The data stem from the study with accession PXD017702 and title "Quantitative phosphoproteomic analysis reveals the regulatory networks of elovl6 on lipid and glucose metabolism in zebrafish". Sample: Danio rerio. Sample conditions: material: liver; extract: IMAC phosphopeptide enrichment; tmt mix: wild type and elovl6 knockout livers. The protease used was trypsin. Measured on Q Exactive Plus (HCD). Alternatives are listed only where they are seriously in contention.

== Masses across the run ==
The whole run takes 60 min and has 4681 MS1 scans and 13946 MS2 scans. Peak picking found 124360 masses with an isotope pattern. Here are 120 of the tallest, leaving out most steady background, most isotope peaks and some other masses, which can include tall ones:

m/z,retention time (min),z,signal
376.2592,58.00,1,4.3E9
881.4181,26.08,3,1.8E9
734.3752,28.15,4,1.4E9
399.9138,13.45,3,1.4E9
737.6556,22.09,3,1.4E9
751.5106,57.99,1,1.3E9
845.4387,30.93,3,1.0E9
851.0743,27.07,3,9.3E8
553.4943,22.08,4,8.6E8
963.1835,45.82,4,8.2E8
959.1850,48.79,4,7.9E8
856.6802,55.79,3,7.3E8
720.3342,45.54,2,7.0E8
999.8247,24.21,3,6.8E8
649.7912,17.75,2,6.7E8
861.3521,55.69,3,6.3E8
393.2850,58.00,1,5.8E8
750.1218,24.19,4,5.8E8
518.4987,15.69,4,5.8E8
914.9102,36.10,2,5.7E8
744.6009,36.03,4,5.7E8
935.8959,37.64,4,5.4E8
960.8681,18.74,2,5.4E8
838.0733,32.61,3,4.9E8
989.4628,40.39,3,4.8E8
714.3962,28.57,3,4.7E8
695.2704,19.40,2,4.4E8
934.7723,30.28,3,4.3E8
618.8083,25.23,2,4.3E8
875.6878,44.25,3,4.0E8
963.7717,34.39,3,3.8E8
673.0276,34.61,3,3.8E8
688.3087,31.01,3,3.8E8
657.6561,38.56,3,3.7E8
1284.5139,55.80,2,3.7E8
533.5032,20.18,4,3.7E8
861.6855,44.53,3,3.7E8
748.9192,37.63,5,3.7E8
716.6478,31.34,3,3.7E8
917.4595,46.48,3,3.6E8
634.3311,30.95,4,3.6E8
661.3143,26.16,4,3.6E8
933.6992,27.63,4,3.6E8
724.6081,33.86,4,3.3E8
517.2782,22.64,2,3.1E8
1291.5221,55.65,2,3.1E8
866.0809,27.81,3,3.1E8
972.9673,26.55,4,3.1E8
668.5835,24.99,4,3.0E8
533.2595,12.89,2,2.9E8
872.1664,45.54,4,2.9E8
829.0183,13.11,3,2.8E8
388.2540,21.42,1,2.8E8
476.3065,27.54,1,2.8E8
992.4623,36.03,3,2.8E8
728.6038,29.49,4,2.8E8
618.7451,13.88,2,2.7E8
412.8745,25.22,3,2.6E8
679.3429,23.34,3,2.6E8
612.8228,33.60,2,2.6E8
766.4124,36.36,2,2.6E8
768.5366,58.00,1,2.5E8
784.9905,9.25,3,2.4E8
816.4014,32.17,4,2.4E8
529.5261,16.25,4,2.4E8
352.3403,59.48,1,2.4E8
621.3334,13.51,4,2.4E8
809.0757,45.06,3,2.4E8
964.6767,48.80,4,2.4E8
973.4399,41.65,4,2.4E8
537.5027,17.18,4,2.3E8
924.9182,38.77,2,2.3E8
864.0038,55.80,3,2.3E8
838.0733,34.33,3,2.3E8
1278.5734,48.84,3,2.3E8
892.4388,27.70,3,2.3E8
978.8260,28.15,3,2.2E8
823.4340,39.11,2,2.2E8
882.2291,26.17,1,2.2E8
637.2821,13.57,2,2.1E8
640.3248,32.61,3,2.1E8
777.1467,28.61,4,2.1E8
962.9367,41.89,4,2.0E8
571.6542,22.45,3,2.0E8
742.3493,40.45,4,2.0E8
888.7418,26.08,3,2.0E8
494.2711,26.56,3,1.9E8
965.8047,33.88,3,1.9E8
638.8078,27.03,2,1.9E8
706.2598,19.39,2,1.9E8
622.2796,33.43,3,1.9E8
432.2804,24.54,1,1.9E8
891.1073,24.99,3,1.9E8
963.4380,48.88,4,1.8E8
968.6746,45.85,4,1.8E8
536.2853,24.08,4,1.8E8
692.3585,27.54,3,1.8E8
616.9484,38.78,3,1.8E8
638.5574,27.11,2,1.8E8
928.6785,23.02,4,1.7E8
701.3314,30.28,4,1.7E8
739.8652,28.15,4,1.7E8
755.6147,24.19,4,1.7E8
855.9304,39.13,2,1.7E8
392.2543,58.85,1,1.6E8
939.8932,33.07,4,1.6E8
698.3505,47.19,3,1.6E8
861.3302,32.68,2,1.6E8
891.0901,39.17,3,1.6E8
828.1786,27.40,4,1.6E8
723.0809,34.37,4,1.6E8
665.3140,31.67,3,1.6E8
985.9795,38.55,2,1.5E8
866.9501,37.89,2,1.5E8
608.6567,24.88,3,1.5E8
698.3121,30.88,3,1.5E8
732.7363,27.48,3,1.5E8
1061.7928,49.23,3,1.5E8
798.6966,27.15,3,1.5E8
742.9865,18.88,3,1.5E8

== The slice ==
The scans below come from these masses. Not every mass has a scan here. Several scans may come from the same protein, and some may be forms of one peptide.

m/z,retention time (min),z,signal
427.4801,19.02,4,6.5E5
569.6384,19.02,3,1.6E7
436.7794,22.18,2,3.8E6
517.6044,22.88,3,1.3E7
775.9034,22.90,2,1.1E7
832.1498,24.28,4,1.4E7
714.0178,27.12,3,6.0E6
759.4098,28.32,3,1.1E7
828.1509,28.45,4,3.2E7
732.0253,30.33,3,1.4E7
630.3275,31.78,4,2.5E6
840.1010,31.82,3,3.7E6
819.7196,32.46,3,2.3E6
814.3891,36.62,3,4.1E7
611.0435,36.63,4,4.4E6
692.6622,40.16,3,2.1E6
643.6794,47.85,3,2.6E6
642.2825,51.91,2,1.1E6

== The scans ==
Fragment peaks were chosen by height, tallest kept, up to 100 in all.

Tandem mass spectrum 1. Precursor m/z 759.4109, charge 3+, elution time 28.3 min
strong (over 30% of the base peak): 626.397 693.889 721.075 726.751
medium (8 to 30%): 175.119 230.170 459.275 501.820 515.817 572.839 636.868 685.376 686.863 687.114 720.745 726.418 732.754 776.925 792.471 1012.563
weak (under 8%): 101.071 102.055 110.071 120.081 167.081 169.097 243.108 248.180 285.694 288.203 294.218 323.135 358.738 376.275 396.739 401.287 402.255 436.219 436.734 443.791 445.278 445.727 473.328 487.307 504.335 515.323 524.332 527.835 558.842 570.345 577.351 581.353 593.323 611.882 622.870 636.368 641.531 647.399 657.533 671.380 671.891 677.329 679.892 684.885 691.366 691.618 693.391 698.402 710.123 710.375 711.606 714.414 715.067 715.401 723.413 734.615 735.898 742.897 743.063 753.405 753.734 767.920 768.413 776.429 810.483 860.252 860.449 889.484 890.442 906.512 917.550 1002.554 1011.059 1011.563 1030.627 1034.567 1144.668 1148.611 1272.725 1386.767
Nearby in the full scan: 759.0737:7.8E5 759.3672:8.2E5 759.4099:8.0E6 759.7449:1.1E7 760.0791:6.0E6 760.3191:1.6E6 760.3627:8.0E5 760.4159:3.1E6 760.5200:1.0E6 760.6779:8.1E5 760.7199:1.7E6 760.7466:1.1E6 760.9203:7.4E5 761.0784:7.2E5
Candidate sequences:
* (+229.16)-K(+229.16)ESNLNQNPS(+79.97)PQLIR (near certain)
Labelled peaks:
  101.071 imm. Q
  102.055 imm. E
  175.119 y1
  230.170 whole tag
  243.108 int NQ
  288.203 y2
  294.218 b1^2
  358.738 b2^2
  396.739 y7-98^2
  401.287 y3
  402.255 b3^2
  445.727 y7^2
  459.275 b4^2
  515.817 b5^2
  572.839 b6^2
  626.397 y5
  636.868 b7^2
  684.885 b8-18^2
  685.376 b8-17^2
  693.889 b8^2
  726.751 precursor-98^3
  753.405 precursor-18^3
  753.734 precursor-17^3
  776.925 b10-98^2
  792.471 y7-98
  889.484 b12-98^2
  890.442 y7
  906.512 y8-98
  917.550 b4
  1030.627 b5
  1034.567 y9-98
  1144.668 b6
  1148.611 y10-98
  1272.725 b7
  1386.767 b8

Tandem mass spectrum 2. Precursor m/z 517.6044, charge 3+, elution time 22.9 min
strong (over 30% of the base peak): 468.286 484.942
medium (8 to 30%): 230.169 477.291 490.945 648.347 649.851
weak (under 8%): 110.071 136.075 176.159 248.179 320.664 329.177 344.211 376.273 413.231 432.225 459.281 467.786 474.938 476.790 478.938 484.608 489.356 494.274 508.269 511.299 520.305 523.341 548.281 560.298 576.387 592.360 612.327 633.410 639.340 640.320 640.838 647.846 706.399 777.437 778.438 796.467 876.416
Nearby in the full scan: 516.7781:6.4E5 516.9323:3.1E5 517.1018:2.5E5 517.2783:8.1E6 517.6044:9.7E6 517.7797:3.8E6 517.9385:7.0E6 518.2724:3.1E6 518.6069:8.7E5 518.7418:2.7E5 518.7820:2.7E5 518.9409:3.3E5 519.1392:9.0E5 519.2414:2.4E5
Candidate sequences:
* (+229.16)-SDS(+79.97)RYGSLK(+229.16) (very likely)
Labelled peaks:
  136.075 imm. Y
  230.169 whole tag
  329.177 b4-98^2
  376.273 y1
  432.225 b2
  467.786 y6-18^2
  476.790 y6^2
  484.942 precursor-98^3
  489.356 y2
  511.299 y7-98^2
  576.387 y3
  633.410 y4
  796.467 y5

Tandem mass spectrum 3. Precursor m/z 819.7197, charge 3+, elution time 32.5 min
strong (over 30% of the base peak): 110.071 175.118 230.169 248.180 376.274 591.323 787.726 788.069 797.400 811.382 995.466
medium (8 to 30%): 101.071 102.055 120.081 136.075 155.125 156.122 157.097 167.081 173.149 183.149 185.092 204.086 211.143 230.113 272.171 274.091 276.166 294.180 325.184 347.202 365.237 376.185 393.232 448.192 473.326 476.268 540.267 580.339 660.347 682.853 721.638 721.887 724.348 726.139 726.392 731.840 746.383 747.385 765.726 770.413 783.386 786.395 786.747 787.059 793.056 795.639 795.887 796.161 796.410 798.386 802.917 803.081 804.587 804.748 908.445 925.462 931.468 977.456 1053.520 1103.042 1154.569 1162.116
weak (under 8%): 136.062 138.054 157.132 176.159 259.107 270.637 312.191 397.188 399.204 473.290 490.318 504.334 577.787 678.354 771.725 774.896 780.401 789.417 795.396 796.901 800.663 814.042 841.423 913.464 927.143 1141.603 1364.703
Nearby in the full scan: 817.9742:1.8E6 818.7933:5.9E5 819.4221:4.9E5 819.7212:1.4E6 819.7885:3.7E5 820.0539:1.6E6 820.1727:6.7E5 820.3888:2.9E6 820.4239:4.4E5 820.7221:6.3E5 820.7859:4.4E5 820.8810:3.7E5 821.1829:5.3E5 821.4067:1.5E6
Candidate sequences:
* (+229.16)-YM(+15.99)PSSPSPLTQQHS(+79.97)PFATR (near certain)
Labelled peaks:
  101.071 imm. Q
  110.071 imm. H
  120.081 imm. F
  136.075 imm. Y
  175.118 y1
  230.169 whole tag
  276.166 y2
  294.180 int PLT-18
  312.191 int PLT
  347.202 y3
  365.237 a1
  393.232 b1
  399.204 y7-98^2
  448.192 y7^2
  476.268 b2-64
  540.267 b2
  577.787 y10-98^2
  591.323 y5
  660.347 y6-98
  682.853 y12-98^2
  724.348 b4
  731.840 y12^2
  747.385 b5-64
  774.896 y14-98^2
  783.386 a5
  787.059 precursor-98^3
  797.400 y7-98
  798.386 precursor-64^3
  811.382 b5
  814.042 precursor-17^3
  925.462 y8-98
  931.468 b7-64
  977.456 b7-18
  995.466 b7
  1053.520 y9-98
  1141.603 b9-64
  1154.569 y10-98
  1364.703 y12-98

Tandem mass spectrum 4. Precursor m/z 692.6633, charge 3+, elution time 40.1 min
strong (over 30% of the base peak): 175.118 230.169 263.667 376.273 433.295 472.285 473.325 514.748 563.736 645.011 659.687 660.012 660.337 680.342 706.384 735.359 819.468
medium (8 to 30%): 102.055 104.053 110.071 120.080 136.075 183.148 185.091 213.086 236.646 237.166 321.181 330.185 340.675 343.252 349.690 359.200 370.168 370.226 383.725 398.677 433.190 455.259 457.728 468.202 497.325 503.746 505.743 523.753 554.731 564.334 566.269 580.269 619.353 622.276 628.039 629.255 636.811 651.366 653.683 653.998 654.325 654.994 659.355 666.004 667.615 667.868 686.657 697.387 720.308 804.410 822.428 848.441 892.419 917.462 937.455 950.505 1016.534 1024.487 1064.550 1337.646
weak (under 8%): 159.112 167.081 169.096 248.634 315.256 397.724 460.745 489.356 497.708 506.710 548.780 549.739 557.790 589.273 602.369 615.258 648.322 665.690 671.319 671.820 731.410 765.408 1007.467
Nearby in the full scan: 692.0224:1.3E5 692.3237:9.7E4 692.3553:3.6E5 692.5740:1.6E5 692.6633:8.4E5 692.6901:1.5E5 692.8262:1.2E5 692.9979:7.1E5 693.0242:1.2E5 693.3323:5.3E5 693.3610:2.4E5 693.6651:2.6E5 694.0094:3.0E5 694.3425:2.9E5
Candidate sequences:
* (+229.16)-RGT(+79.97)DGSENMLSFPLSR (near certain)
Labelled peaks:
  102.055 imm. E
  104.053 imm. M
  120.080 imm. F
  175.118 y1
  230.169 whole tag
  236.646 y4^2
  263.667 b3-98^2
  321.181 b4-98^2
  349.690 b5-98^2
  370.168 b4^2
  398.677 b5^2
  433.190 b6-18^2
  455.259 y4-17
  457.728 b7-98^2
  472.285 y4
  497.708 b7-18^2
  506.710 b7^2
  514.748 b8-98^2
  554.731 b8-18^2
  563.736 b8^2
  580.269 b9-98^2
  619.353 y5
  629.255 b9^2
  636.811 b10-98^2
  686.657 precursor-18^3
  706.384 y6
  720.308 b11-18^2
  819.468 y7
  950.505 y8
  1064.550 y9
  1337.646 y12

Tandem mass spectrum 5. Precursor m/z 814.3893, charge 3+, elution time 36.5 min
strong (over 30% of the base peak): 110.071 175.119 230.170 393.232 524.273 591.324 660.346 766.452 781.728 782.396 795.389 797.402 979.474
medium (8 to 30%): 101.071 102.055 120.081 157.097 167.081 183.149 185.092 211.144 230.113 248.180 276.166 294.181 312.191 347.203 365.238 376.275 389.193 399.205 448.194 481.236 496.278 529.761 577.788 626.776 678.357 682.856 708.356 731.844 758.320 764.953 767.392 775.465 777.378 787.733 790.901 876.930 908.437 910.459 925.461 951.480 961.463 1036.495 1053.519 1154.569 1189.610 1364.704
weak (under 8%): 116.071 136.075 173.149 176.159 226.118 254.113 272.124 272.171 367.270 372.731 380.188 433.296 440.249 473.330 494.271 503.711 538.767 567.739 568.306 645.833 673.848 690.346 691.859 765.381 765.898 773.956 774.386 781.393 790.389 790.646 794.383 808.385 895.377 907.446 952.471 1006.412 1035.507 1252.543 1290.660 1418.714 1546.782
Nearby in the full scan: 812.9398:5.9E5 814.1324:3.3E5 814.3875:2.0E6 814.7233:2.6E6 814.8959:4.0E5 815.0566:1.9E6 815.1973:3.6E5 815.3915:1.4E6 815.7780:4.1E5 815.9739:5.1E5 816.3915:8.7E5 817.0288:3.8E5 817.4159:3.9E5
Against scan 3, this peptide measures about 15.99 Da lighter. The peaks in common include scan 3's b1, y1, y2, y3, y5, y7^2 and y12^2. Moved by the same mass: scan 3's b2 to 524.273, b4 to 708.356, b5 to 795.389, b7 to 979.474.
Candidate sequences:
* (+229.16)-YMPSSPSPLTQQHS(+79.97)PFATR (near certain)
Labelled peaks:
  101.071 imm. Q
  110.071 imm. H
  120.081 imm. F
  136.075 imm. Y
  157.097 int PS-28
  167.081 int PS-18
  175.119 y1
  183.149 int PL-28
  185.092 int PS
  211.144 int PL
  230.113 int TQ
  230.170 whole tag
  254.113 int PSS-18
  272.124 int PSS
  276.166 y2
  294.181 int PLT-18
  312.191 int PLT
  347.203 y3
  365.238 a1
  393.232 b1
  399.205 y7-98^2
  440.249 int PLTQ
  448.194 y7^2
  494.271 y4
  496.278 a2
  503.711 y8-17^2
  524.273 b2
  567.739 y9-17^2
  568.306 int PLTQQ
  577.788 y10-98^2
  591.324 y5
  626.776 y10^2
  660.346 y6-98
  682.856 y12-98^2
  690.346 b4-18
  708.356 b4
  731.844 y12^2
  758.320 y6
  767.392 a5
  777.378 b5-18
  781.728 precursor-98^3
  795.389 b5
  797.402 y7-98
  808.385 precursor-18^3
  876.930 b14-98^2
  895.377 y7
  910.459 y17-98^2
  925.461 y8-98
  951.480 a7
  961.463 b7-18
  979.474 b7
  1006.412 y8-17
  1053.519 y9-98
  1154.569 y10-98
  1189.610 b9
  1252.543 y10
  1290.660 b10
  1364.704 y12-98
  1418.714 b11
  1546.782 b12

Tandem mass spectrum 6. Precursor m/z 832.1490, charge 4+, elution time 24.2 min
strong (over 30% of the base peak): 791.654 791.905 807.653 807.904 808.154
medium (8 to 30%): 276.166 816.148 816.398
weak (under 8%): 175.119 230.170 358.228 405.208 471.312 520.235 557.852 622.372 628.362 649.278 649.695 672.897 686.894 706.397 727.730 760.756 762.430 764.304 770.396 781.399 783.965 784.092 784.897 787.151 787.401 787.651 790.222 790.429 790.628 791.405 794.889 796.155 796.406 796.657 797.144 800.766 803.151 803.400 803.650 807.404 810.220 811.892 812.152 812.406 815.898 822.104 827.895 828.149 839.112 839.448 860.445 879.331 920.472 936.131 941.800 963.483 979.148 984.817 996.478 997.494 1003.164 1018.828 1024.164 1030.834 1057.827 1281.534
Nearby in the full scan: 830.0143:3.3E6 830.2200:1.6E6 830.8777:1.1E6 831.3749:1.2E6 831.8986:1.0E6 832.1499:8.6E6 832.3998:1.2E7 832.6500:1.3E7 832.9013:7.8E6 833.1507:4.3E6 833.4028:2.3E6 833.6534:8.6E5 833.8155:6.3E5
Candidate sequences:
* (+229.16)-QIAQSK(+229.16)EEM(+15.99)SIARPHVS(+79.97)DDEDETR (very likely)
* (+229.16)-QIAQSK(+229.16)EEM(+15.99)S(+79.97)IARPHVSDDEDETR (long shot)
Too few site-determining ions to place the modification firmly.
Labelled peaks for the first candidate:
  175.119 y1
  230.170 whole tag
  276.166 y2
  358.228 b1
  405.208 y3
  471.312 b2
  520.235 y4
  557.852 b6^2
  622.372 b7^2
  649.278 y5
  649.695 b13^3
  686.894 b8^2
  727.730 b15^3
  760.756 b16^3
  764.304 y6
  807.653 precursor-98^4
  807.904 precursor-98^4+i
  808.154 precursor-98^4+2i
  816.148 precursor-64^4
  816.398 precursor-64^4+i
  827.895 precursor-17^4
  828.149 precursor-17^4+i
  879.331 y7
  1281.534 y11-98

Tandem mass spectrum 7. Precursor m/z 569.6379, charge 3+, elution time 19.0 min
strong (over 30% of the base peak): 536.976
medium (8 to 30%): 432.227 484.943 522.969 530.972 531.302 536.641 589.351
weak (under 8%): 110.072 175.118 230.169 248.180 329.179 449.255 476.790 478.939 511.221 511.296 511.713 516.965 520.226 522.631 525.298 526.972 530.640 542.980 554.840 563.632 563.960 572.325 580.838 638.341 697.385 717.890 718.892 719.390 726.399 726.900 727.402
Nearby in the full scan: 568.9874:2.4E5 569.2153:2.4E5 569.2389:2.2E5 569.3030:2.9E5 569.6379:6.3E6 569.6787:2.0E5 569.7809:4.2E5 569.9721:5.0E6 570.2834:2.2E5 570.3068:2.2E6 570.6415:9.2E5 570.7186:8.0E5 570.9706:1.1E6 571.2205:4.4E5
Candidate sequences:
* (+229.16)-SDS(+79.97)RYGSLK(+229.16)R (very likely)
Labelled peaks:
  175.118 y1
  230.169 whole tag
  329.179 b4-98^2
  432.227 b2
  476.790 y6^2
  536.976 precursor-98^3
  554.840 y7^2
  563.632 precursor-18^3
  563.960 precursor-17^3
  589.351 y8-98^2
  638.341 y8^2

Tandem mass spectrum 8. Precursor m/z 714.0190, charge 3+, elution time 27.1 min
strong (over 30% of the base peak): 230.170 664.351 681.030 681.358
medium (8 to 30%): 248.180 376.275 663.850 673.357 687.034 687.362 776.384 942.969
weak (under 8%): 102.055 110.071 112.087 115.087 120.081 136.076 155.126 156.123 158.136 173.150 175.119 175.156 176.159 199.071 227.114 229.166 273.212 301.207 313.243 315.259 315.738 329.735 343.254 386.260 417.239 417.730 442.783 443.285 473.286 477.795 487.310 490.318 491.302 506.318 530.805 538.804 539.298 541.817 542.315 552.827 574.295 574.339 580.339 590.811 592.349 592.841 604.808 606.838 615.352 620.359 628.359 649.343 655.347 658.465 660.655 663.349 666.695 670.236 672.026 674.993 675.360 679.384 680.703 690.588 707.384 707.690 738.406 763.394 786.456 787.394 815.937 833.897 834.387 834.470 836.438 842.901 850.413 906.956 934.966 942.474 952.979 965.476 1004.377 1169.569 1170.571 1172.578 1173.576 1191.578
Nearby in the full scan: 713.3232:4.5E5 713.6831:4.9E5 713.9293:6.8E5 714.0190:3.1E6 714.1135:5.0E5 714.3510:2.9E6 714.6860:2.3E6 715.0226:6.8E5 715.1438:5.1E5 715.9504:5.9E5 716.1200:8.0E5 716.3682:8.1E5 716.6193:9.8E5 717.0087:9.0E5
Candidate sequences: unassigned

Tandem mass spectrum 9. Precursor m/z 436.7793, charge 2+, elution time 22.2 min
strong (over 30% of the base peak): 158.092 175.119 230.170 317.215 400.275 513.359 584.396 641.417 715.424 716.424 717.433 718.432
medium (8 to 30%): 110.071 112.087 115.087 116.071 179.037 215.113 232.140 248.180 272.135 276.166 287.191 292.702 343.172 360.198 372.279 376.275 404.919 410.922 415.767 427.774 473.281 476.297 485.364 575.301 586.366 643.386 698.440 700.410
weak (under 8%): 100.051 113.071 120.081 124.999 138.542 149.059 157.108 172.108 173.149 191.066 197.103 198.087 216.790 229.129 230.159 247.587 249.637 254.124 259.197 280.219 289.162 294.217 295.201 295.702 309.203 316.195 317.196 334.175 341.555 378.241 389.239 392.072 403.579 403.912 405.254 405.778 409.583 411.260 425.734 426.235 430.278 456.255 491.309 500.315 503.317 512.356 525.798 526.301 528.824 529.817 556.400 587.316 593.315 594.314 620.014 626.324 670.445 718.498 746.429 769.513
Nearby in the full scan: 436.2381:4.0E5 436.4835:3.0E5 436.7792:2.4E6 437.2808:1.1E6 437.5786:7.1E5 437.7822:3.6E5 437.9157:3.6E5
Candidate sequences:
* (+229.16)-GLLAGGR (very likely)
Labelled peaks:
  112.087 imm. R-17
  157.108 y1-18
  158.092 y1-17
  175.119 y1
  215.113 y2-17
  230.170 whole tag
  232.140 y2
  259.197 a1
  272.135 y3-17
  287.191 b1
  289.162 y3
  343.172 y4-17
  360.198 y4
  372.279 a2
  400.275 b2
  427.774 precursor-18^2
  456.255 y5-17
  473.281 y5
  485.364 a3
  513.359 b3
  556.400 a4
  584.396 b4
  586.366 y6
  641.417 b5
  670.445 a6
  698.440 b6

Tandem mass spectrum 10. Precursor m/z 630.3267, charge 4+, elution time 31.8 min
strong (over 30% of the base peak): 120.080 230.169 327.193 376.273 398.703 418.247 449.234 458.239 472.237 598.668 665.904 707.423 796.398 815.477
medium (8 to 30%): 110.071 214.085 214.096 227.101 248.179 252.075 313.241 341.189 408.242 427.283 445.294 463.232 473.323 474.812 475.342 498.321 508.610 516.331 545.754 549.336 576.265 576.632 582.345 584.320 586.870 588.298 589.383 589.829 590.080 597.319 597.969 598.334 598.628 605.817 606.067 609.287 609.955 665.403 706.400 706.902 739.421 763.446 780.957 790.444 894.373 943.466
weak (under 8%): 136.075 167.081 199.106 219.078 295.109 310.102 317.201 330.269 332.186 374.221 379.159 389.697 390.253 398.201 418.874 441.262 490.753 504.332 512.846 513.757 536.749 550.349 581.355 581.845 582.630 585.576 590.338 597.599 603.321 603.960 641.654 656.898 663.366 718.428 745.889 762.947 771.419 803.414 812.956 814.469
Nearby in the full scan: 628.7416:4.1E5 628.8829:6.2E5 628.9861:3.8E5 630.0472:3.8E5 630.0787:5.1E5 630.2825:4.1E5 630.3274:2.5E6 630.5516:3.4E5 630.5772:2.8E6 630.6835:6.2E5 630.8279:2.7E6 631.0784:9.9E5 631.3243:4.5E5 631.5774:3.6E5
Candidate sequences:
* (+229.16)-STPS(+79.97)PDFM(+15.99)ASK(+229.16)PENVK(+229.16) (near certain)
Labelled peaks:
  120.080 imm. F
  230.169 whole tag
  317.201 b1
  376.273 y1
  390.253 a2
  408.242 y5^2
  418.247 b2
  475.342 y2
  498.321 int ASK(+229.16)-18
  516.331 int ASK(+229.16)
  584.320 b4-98
  586.870 y6^2
  589.383 y3
  656.898 y8-18^2
  663.366 int M(+15.99)ASK(+229.16)
  665.904 y8^2
  707.423 y9-64^2
  718.428 y4
  739.421 y9^2
  780.957 y10-64^2
  796.398 b6-98
  803.414 b11-98^2
  812.956 y10^2
  815.477 y5
  894.373 b6
  943.466 b7-98

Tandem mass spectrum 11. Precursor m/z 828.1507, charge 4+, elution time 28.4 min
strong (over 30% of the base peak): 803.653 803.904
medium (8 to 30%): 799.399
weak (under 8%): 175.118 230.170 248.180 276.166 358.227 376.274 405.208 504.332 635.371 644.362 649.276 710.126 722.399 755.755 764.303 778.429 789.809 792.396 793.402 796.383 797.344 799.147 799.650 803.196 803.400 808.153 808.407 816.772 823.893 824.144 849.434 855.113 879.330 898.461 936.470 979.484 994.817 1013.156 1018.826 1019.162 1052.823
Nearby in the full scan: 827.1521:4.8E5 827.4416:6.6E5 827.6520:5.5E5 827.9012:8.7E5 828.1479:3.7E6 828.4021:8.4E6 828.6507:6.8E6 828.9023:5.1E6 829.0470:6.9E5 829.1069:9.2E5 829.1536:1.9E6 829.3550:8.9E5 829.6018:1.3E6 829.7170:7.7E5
Candidate sequences:
* (+229.16)-QIAQS(+79.97)K(+229.16)EEMSIARPHVSDDEDETR (toss-up)
* (+229.16)-QIAQSK(+229.16)EEMSIARPHVS(+79.97)DDEDETR (long shot)
* (+229.16)-QIAQSK(+229.16)EEMS(+79.97)IARPHVSDDEDETR (long shot)
Too few site-determining ions to place the modification firmly.
Labelled peaks for the first candidate:
  175.118 y1
  230.170 whole tag
  276.166 y2
  358.227 b1
  405.208 y3
  649.276 y5
  764.303 y6
  792.396 b9^2
  803.653 precursor-98^4
  803.904 precursor-98^4+i
  823.893 precursor-17^4
  824.144 precursor-17^4+i
  849.434 b18^3
  879.330 y7

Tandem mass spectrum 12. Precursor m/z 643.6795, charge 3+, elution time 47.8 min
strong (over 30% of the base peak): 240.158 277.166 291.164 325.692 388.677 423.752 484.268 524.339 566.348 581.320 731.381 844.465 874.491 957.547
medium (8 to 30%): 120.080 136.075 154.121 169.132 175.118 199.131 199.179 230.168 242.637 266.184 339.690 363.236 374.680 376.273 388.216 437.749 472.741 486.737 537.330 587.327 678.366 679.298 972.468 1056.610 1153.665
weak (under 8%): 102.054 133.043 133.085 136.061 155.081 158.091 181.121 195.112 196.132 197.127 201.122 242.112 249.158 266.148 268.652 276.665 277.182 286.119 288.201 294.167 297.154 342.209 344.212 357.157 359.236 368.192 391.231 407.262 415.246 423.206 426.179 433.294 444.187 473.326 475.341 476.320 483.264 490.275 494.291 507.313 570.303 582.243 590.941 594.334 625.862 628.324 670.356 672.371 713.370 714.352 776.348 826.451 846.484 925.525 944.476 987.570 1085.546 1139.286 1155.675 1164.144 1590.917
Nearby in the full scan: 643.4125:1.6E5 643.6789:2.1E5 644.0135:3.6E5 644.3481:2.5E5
Candidate sequences:
* (+229.16)-NAS(+79.97)PPPVILSGPMALR (near certain)
Labelled peaks:
  158.091 y1-17
  175.118 y1
  230.168 whole tag
  242.112 int SGP
  286.119 int GPM
  288.201 y2
  294.167 y5^2
  342.209 y3-17
  344.212 b1
  357.157 int GPMA
  359.236 y3
  391.231 int PPPV
  407.262 int PPVI
  415.246 b2
  484.268 b3-98
  490.275 y4
  570.303 y5-17
  581.320 b4-98
  582.243 b3
  587.327 y5
  625.862 y12^2
  678.366 b5-98
  679.298 b4
  713.370 y7-18
  714.352 y7-17
  731.381 y7
  776.348 b5
  826.451 y8-18
  844.465 y8
  874.491 b7-98
  944.476 a7
  957.547 y9
  972.468 b7
  987.570 b8-98
  1056.610 y10
  1085.546 b8
  1153.665 y11

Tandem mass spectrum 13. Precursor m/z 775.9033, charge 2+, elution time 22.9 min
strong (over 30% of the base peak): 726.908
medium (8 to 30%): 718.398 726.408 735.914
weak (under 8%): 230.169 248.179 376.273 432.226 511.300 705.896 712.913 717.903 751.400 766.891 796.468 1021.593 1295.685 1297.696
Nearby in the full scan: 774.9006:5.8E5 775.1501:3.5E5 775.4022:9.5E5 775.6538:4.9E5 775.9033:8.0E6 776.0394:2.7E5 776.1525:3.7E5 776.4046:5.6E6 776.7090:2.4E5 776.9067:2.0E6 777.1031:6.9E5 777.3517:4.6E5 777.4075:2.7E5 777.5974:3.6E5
Same neutral mass as scan 2, at another charge and at about the same time. The peaks in common include scan 2's b2, y1 and y5.
Candidate sequences:
* (+229.16)-SDS(+79.97)RYGSLK(+229.16) (likely)
* (+229.16)-SDSRYGS(+79.97)LK(+229.16) (long shot)
Too few site-determining ions to place the modification firmly.
Labelled peaks for the first candidate:
  230.169 whole tag
  376.273 y1
  432.226 b2
  511.300 y7-98^2
  726.908 precursor-98^2
  766.891 precursor-18^2
  796.468 y5
  1021.593 y7-98

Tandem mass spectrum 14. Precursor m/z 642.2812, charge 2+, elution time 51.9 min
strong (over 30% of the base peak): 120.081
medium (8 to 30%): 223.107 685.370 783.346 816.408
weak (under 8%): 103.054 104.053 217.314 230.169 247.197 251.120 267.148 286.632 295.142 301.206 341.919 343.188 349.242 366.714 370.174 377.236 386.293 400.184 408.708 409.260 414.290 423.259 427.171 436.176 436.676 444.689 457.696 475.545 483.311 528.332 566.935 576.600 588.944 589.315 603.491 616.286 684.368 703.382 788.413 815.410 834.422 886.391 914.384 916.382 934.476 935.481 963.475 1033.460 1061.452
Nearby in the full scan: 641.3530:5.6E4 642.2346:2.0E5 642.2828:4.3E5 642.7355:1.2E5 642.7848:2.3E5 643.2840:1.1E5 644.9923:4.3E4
Candidate sequences:
* (+229.16)-AIS(+79.97)SDMFFG (likely)
* (+229.16)-AISS(+79.97)DMFFG (long shot)
Too few site-determining ions to place the modification firmly.
Labelled peaks for the first candidate:
  104.053 imm. M
  120.081 imm. F
  223.107 y2
  230.169 whole tag
  267.148 int FF-28
  295.142 int FF
  301.206 b1
  370.174 y3
  386.293 a2
  414.290 b2
  483.311 b3-98
  685.370 b5-98
  783.346 b5
  816.408 b6-98
  886.391 a6
  914.384 b6
  963.475 b7-98
  1033.460 a7
  1061.452 b7

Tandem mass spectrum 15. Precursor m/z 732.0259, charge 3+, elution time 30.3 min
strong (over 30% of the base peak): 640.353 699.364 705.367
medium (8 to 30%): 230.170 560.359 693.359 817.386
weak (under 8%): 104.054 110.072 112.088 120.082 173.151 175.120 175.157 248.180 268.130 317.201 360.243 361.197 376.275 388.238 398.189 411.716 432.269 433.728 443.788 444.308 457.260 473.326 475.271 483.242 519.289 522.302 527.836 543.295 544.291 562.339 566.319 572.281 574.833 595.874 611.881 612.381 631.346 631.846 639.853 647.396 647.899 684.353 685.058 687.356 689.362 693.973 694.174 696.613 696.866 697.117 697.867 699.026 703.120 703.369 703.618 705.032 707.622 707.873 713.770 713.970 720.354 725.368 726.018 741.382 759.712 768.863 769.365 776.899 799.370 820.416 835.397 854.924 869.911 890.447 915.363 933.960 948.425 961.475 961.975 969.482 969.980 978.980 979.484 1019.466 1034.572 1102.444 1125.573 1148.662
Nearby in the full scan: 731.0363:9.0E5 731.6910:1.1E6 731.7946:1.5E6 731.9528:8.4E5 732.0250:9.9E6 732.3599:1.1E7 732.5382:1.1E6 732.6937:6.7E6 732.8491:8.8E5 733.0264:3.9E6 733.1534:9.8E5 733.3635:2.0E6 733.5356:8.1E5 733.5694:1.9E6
Candidate sequences:
* (+229.16)-SAS(+79.97)SASDMPSTFRPSK(+229.16) (toss-up)
* (+229.16)-SASS(+79.97)ASDMPSTFRPSK(+229.16) (toss-up)
Too few site-determining ions to place the modification firmly.
Labelled peaks for the first candidate:
  104.054 imm. M
  112.088 imm. R-17
  120.082 imm. F
  230.170 whole tag
  317.201 b1
  360.243 a2
  376.275 y1
  388.238 b2
  432.269 y5^2
  457.260 b3-98
  544.291 b4-98
  560.359 y3
  566.319 y8-17^2
  574.833 y8^2
  631.346 y9-18^2
  631.846 y9-17^2
  640.353 y9^2
  697.867 y10^2
  699.364 precursor-98^3
  726.018 precursor-18^3
  741.382 y11^2
  768.863 b13-98^2
  769.365 b13-98^2+i
  776.899 y12^2
  817.386 b7-98
  820.416 y13^2
  854.924 y14-98^2
  890.447 y15-98^2
  915.363 b7
  948.425 b8-98
  1034.572 y7-17
  1148.662 y8

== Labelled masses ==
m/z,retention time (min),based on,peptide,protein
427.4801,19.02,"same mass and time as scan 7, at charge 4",(+229.16)-SDS(+79.97)RYGSLK(+229.16)R,Uncharacterized protein si:ch1073-456m8.1 (A0A8M3AX92)
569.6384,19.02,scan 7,(+229.16)-SDS(+79.97)RYGSLK(+229.16)R,Uncharacterized protein si:ch1073-456m8.1 (A0A8M3AX92)
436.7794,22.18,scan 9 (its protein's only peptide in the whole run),(+229.16)-GLLAGGR,ric8b (rests on one peptide)
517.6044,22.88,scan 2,(+229.16)-SDS(+79.97)RYGSLK(+229.16),Uncharacterized protein si:ch1073-456m8.1 (A0A8M3AX92)
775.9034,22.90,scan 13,(+229.16)-SDS(+79.97)RYGSLK(+229.16) (site uncertain),Uncharacterized protein si:ch1073-456m8.1 (A0A8M3AX92)
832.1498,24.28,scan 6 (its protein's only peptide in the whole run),(+229.16)-QIAQSK(+229.16)EEM(+15.99)SIARPHVS(+79.97)DDEDETR (site uncertain),sona (rests on one peptide)
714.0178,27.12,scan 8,unassigned,-
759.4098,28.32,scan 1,(+229.16)-K(+229.16)ESNLNQNPS(+79.97)PQLIR,ppp1r13l
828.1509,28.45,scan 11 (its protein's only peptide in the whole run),(+229.16)-QIAQS(+79.97)K(+229.16)EEMSIARPHVSDDEDETR (site uncertain),sona (rests on one peptide)
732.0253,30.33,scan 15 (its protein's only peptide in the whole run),(+229.16)-SAS(+79.97)SASDMPSTFRPSK(+229.16) (site uncertain),srgap2 (rests on one peptide)
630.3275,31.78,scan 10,(+229.16)-STPS(+79.97)PDFM(+15.99)ASK(+229.16)PENVK(+229.16),tns3.2
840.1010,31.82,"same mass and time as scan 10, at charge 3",(+229.16)-STPS(+79.97)PDFM(+15.99)ASK(+229.16)PENVK(+229.16),tns3.2
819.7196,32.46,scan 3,(+229.16)-YM(+15.99)PSSPSPLTQQHS(+79.97)PFATR,ppp1r13l
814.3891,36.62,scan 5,(+229.16)-YMPSSPSPLTQQHS(+79.97)PFATR,ppp1r13l
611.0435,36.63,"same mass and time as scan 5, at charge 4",(+229.16)-YMPSSPSPLTQQHS(+79.97)PFATR,ppp1r13l
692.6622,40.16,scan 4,(+229.16)-RGT(+79.97)DGSENMLSFPLSR,tns3.2
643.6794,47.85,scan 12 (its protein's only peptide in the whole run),(+229.16)-NAS(+79.97)PPPVILSGPMALR,kmt2ba (rests on one peptide)
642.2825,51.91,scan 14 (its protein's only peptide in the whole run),(+229.16)-AIS(+79.97)SDMFFG (site uncertain),arfgap2 (rests on one peptide)

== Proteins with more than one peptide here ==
- Scans 1, 3 and 5: 2 peptides of Protein phosphatase 1, regulatory subunit 13-like (ppp1r13l, Q1L9A3). These scans cover residues 97-111 and 116-134 of its 789 residues.
- Scans 2, 7 and 13: 2 peptides of Uncharacterized protein si:ch1073-456m8.1 (si:ch1073-456m8.1, A0A8M3AX92). These scans cover residues 44-53 of its 232 residues.
- Scans 4 and 10: 2 peptides of Si:ch211-191a24.3 (tns3.2, A0AB13A8N8). These scans cover residues 852-867 and 884-899 of its 1182 residues.